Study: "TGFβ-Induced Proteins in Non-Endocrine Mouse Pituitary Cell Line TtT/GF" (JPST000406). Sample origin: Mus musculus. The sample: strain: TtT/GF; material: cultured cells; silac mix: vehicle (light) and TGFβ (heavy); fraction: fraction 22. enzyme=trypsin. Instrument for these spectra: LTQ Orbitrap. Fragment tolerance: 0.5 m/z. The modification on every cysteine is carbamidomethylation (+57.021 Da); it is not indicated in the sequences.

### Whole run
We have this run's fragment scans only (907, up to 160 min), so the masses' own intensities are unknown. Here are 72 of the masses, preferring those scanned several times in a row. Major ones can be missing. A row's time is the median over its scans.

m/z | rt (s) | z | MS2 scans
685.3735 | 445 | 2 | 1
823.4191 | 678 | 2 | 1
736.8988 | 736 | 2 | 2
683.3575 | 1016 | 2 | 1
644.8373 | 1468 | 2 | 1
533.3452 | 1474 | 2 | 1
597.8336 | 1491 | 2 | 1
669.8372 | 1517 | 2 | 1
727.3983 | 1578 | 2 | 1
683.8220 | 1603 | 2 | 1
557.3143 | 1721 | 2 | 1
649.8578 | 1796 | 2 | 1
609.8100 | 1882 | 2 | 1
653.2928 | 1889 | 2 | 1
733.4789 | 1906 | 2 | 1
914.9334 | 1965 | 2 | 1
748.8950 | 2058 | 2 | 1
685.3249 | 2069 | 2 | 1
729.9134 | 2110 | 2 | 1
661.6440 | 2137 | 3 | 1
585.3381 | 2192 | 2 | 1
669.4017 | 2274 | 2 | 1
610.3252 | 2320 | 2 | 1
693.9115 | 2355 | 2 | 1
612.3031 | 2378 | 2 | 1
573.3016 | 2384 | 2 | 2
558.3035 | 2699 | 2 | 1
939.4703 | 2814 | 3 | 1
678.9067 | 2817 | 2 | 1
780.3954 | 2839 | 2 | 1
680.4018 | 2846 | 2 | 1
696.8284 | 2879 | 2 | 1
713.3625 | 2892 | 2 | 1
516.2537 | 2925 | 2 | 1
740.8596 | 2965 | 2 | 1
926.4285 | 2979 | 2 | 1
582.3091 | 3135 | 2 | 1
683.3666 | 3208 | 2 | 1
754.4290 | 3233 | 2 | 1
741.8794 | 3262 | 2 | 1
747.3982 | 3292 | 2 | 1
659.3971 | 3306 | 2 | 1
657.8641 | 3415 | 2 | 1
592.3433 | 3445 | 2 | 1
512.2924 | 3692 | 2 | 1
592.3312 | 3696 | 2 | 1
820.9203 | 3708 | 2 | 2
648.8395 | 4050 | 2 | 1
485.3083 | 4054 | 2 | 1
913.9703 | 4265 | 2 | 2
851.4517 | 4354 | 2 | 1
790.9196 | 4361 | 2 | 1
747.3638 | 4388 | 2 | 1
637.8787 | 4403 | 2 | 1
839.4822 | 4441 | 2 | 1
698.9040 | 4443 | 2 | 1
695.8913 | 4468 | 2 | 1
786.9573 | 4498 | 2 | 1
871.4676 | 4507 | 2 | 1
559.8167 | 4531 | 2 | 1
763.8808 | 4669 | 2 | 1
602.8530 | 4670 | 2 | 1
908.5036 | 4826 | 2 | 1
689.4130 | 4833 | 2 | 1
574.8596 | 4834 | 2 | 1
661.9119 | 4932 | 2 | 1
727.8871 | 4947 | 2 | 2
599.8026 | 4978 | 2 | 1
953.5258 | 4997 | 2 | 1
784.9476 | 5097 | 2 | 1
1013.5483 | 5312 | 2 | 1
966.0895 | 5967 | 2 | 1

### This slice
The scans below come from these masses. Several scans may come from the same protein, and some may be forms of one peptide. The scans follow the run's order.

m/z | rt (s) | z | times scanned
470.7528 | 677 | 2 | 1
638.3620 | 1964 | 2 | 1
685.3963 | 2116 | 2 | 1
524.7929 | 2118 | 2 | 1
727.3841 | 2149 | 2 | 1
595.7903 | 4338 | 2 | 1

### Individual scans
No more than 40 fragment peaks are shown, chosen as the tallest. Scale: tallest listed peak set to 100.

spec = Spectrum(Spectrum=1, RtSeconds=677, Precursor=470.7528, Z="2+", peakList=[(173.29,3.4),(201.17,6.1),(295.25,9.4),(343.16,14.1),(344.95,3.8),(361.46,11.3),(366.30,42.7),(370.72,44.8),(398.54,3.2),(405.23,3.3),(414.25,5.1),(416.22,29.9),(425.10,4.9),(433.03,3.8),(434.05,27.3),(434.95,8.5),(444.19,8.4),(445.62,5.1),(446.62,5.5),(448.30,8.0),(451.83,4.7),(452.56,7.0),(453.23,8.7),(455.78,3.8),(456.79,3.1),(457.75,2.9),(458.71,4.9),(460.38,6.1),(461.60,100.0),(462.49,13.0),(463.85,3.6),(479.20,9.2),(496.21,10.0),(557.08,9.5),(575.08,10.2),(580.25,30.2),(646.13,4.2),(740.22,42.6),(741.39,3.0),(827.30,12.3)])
Ion assignments:
295.25 y2 +NR[Label:13C(6)]
366.30 y3 +A
479.20 y4 +I
580.25 y5 +T
740.22 y6 +C
370.72 y6^2
827.30 y7 +S
414.25 y7^2
201.17 b2 +IS
575.08 b5 +CTI
646.13 b6 +A
343.16 b3-H2O
444.19 b4-H2O
557.08 b5-H2O
173.29 a2
461.60 parent-H2O^2
741.39 y6 M+1
Putative IDs: {"ISCTIANR[Label:13C(6)]": "confident, 99%"}
Protein: Fibronectin (Fn1, P11276)

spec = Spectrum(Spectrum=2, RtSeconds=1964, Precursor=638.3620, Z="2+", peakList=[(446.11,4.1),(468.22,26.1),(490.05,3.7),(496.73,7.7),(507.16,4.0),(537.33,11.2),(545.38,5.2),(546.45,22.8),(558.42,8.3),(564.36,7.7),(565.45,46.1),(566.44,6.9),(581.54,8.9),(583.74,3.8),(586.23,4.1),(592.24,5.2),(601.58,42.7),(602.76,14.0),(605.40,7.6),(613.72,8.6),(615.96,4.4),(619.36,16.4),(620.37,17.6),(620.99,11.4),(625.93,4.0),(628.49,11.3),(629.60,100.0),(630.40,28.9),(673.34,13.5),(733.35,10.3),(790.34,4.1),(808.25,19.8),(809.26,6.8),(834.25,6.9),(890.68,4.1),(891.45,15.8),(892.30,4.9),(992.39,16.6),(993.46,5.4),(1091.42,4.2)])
Ion assignments:
468.22 y4
605.40 y5 +H
733.35 y7 +GA
834.25 y8 +T
891.45 y9 +G
446.11 y9^2
992.39 y10 +T
496.73 y10^2
1091.42 y11 +V
546.45 y11^2
808.25 b9
537.33 y11-H2O^2
790.34 b9-H2O
629.60 parent-H2O^2
809.26 b9 M+1
892.30 y9 M+1
993.46 y10 M+1
Putative IDs: {"IAVTGTGAHPAFK[Label:13C(6)]": "confident, 99%"}
Protein: Glutathione peroxidase 7 (Gpx7, Q99LJ6)

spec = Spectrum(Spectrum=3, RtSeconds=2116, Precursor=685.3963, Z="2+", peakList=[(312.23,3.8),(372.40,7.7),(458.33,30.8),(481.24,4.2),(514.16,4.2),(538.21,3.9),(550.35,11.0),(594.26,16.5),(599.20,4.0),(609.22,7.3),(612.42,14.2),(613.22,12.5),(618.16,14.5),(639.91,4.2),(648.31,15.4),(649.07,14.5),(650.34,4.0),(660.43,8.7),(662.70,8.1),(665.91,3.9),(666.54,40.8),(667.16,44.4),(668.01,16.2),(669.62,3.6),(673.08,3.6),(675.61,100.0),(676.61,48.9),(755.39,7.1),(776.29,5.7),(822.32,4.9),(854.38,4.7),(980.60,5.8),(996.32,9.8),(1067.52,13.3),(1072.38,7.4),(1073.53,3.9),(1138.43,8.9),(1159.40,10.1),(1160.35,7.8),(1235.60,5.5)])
Ion assignments:
594.26 y5
822.32 y7 +LD
980.60 y9 +GT
1067.52 y10 +S
1138.43 y11 +A
1235.60 y12 +P
618.16 y12^2
776.29 b8
609.22 y12-H2O^2
Putative IDs: {"K[Label:13C(6)]PASGTLDVSLNR[Label:13C(6)]": "confident, 99%"}
Protein: COP9 signalosome complex subunit 8 (Cops8, Q8VBV7)

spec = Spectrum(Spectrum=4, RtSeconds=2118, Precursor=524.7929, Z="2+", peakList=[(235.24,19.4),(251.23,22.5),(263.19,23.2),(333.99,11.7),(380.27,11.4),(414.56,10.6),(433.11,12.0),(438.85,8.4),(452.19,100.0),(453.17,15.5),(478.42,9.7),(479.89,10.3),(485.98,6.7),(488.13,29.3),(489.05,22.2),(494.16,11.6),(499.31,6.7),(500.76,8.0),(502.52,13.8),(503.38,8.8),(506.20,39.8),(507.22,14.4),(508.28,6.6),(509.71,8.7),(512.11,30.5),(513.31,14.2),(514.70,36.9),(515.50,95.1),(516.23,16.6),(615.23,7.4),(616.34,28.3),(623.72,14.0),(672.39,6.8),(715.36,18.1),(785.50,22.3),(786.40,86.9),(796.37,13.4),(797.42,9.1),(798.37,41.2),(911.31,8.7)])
Ion assignments:
616.34 y5
715.36 y6 +V
786.40 y7 +A
263.19 b2 +VY
333.99 b3 +A
433.11 b4 +V
235.24 a2 or y2-NH3
515.50 parent-H2O^2
Putative IDs: {"VYAVYNSVK[Label:13C(6)]": "confident, 99%"}
Protein: Fibronectin type III domain-containing protein 3B (Fndc3b, Q6NWW9)

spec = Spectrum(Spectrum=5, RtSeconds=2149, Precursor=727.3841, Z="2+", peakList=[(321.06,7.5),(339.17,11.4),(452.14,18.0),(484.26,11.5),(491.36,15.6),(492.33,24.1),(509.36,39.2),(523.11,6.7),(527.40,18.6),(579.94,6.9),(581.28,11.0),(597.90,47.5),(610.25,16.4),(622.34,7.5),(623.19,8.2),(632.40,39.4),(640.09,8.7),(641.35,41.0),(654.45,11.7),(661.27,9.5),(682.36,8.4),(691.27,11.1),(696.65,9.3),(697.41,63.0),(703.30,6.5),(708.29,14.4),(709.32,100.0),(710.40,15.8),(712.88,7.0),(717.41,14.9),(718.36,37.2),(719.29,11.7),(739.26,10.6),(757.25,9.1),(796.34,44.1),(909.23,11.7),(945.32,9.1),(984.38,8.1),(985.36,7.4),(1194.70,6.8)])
Ion assignments:
452.14 y4
509.36 y5 +G
610.25 y6 +T
697.41 y7 +S
796.34 y8 +V
909.23 y9 +L
1194.70 y12 +PST
597.90 y12^2
641.35 y13^2 +S
757.25 b8
945.32 b10 +ST
632.40 y13-H2O^2
339.17 b4-H2O
739.26 b8-H2O
984.38 b11-H2O
718.36 parent-H2O^2
Putative IDs: {"ATSPSTLVSTGPSSR[Label:13C(6)]": "confident, 99%"}
Protein: Microtubule-associated protein 4 (Map4, P27546)

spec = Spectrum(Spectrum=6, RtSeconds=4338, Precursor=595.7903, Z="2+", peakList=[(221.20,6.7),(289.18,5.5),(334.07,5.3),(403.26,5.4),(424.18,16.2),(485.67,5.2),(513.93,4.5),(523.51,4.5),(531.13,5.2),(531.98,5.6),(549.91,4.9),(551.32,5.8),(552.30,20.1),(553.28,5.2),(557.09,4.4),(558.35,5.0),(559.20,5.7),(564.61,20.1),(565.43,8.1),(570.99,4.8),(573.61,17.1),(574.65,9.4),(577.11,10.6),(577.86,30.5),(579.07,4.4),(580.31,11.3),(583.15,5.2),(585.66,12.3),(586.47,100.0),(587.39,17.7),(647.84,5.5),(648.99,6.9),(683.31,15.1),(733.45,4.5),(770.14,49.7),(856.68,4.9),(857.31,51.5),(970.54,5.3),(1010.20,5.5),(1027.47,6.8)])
Ion assignments:
424.18 y3 +GWR[Label:13C(6)]
552.30 y4 +Q
683.31 y5 +M
770.14 y6 +S
857.31 y7 +S
970.54 y8 +L
485.67 y8^2
1027.47 y9 +G
334.07 b3 +YGL
403.26 b4-H2O
586.47 parent-H2O^2
553.28 y4 M+1
Putative IDs: {"YGLSSMQGWR[Label:13C(6)]": "confident, 99%"}
Protein: Protein phosphatase 1A (Ppm1a, P49443) (or a close relative)

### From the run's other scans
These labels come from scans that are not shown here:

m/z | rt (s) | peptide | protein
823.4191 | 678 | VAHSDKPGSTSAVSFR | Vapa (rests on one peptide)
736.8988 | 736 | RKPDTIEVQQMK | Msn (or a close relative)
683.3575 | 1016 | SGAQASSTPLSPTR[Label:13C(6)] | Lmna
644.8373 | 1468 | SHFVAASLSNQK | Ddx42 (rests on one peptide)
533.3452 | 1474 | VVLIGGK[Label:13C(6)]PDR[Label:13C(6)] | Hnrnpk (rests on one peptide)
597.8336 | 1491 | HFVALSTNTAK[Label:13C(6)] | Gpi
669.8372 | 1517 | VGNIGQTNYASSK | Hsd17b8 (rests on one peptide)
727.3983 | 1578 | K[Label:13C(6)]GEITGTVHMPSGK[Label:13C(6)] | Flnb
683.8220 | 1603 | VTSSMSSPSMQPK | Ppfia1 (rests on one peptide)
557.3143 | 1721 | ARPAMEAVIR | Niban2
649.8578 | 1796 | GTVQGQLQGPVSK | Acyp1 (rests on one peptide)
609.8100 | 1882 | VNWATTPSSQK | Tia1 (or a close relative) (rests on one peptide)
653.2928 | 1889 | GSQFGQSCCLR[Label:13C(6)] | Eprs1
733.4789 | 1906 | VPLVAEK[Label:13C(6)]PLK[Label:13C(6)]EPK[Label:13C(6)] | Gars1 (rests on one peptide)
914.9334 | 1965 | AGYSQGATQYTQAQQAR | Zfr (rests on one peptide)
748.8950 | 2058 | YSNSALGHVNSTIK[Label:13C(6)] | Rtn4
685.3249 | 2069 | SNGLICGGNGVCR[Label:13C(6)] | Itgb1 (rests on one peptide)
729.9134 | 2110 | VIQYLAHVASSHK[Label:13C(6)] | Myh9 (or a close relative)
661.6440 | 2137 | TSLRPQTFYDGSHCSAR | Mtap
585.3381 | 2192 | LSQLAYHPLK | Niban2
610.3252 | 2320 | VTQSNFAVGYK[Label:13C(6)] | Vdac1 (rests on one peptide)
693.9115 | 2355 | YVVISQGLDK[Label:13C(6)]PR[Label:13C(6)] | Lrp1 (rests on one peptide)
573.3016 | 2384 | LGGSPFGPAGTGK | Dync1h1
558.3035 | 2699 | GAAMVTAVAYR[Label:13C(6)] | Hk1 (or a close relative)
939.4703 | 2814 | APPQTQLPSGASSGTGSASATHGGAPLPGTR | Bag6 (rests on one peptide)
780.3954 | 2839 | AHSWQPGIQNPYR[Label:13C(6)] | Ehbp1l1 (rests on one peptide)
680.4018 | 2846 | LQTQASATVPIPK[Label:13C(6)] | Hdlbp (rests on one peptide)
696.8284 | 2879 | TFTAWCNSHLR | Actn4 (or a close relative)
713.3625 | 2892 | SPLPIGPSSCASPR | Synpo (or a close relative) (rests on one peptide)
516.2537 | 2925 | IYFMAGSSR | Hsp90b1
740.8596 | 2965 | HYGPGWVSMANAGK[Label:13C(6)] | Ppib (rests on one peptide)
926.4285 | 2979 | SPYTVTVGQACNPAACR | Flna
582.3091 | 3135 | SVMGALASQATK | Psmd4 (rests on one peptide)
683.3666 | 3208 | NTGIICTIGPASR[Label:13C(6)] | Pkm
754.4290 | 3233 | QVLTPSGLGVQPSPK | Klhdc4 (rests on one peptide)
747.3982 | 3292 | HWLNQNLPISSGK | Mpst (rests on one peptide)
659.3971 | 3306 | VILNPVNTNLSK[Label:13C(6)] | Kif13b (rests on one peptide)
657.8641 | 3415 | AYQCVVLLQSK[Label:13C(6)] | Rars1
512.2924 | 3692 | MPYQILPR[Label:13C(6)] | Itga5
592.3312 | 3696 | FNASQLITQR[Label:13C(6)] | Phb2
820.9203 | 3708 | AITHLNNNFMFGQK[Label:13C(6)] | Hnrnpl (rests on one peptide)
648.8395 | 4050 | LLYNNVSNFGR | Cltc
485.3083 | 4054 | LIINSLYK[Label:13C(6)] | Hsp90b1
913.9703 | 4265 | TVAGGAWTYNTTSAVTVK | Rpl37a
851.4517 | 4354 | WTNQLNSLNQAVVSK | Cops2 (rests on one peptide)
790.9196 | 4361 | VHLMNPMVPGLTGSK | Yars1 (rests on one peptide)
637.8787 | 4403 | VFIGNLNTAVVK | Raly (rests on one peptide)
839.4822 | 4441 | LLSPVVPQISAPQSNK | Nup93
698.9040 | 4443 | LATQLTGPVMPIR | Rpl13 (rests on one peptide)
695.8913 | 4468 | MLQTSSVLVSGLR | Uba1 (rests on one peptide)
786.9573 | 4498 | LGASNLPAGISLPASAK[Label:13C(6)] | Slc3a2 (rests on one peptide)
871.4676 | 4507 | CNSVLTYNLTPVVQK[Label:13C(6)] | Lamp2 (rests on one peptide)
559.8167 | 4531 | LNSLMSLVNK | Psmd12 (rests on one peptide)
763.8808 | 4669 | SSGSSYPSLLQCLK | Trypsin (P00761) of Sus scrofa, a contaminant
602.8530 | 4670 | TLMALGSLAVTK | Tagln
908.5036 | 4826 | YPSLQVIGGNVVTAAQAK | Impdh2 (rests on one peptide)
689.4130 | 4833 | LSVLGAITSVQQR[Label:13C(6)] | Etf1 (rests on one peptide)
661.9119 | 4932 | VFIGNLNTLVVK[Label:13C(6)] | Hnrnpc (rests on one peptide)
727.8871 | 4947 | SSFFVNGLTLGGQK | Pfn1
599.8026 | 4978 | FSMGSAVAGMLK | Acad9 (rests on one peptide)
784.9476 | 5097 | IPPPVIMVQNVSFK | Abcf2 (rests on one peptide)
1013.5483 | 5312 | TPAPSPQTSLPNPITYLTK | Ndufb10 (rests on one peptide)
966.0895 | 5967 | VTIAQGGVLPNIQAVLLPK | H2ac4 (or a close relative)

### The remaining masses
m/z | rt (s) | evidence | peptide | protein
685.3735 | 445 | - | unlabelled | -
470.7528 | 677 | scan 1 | ISCTIANR[Label:13C(6)] | Fn1
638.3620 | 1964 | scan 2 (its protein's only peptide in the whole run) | IAVTGTGAHPAFK[Label:13C(6)] | Gpx7 (rests on one peptide)
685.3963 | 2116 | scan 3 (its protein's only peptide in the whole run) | K[Label:13C(6)]PASGTLDVSLNR[Label:13C(6)] | Cops8 (rests on one peptide)
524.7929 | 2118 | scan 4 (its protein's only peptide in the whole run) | VYAVYNSVK[Label:13C(6)] | Fndc3b (rests on one peptide)
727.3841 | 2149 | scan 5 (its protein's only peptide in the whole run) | ATSPSTLVSTGPSSR[Label:13C(6)] | Map4 (rests on one peptide)
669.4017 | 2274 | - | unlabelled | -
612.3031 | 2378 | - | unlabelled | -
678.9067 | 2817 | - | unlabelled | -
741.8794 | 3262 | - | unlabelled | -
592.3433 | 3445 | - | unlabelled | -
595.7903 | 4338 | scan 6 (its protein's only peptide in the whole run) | YGLSSMQGWR[Label:13C(6)] | Ppm1a (or a close relative) (rests on one peptide)
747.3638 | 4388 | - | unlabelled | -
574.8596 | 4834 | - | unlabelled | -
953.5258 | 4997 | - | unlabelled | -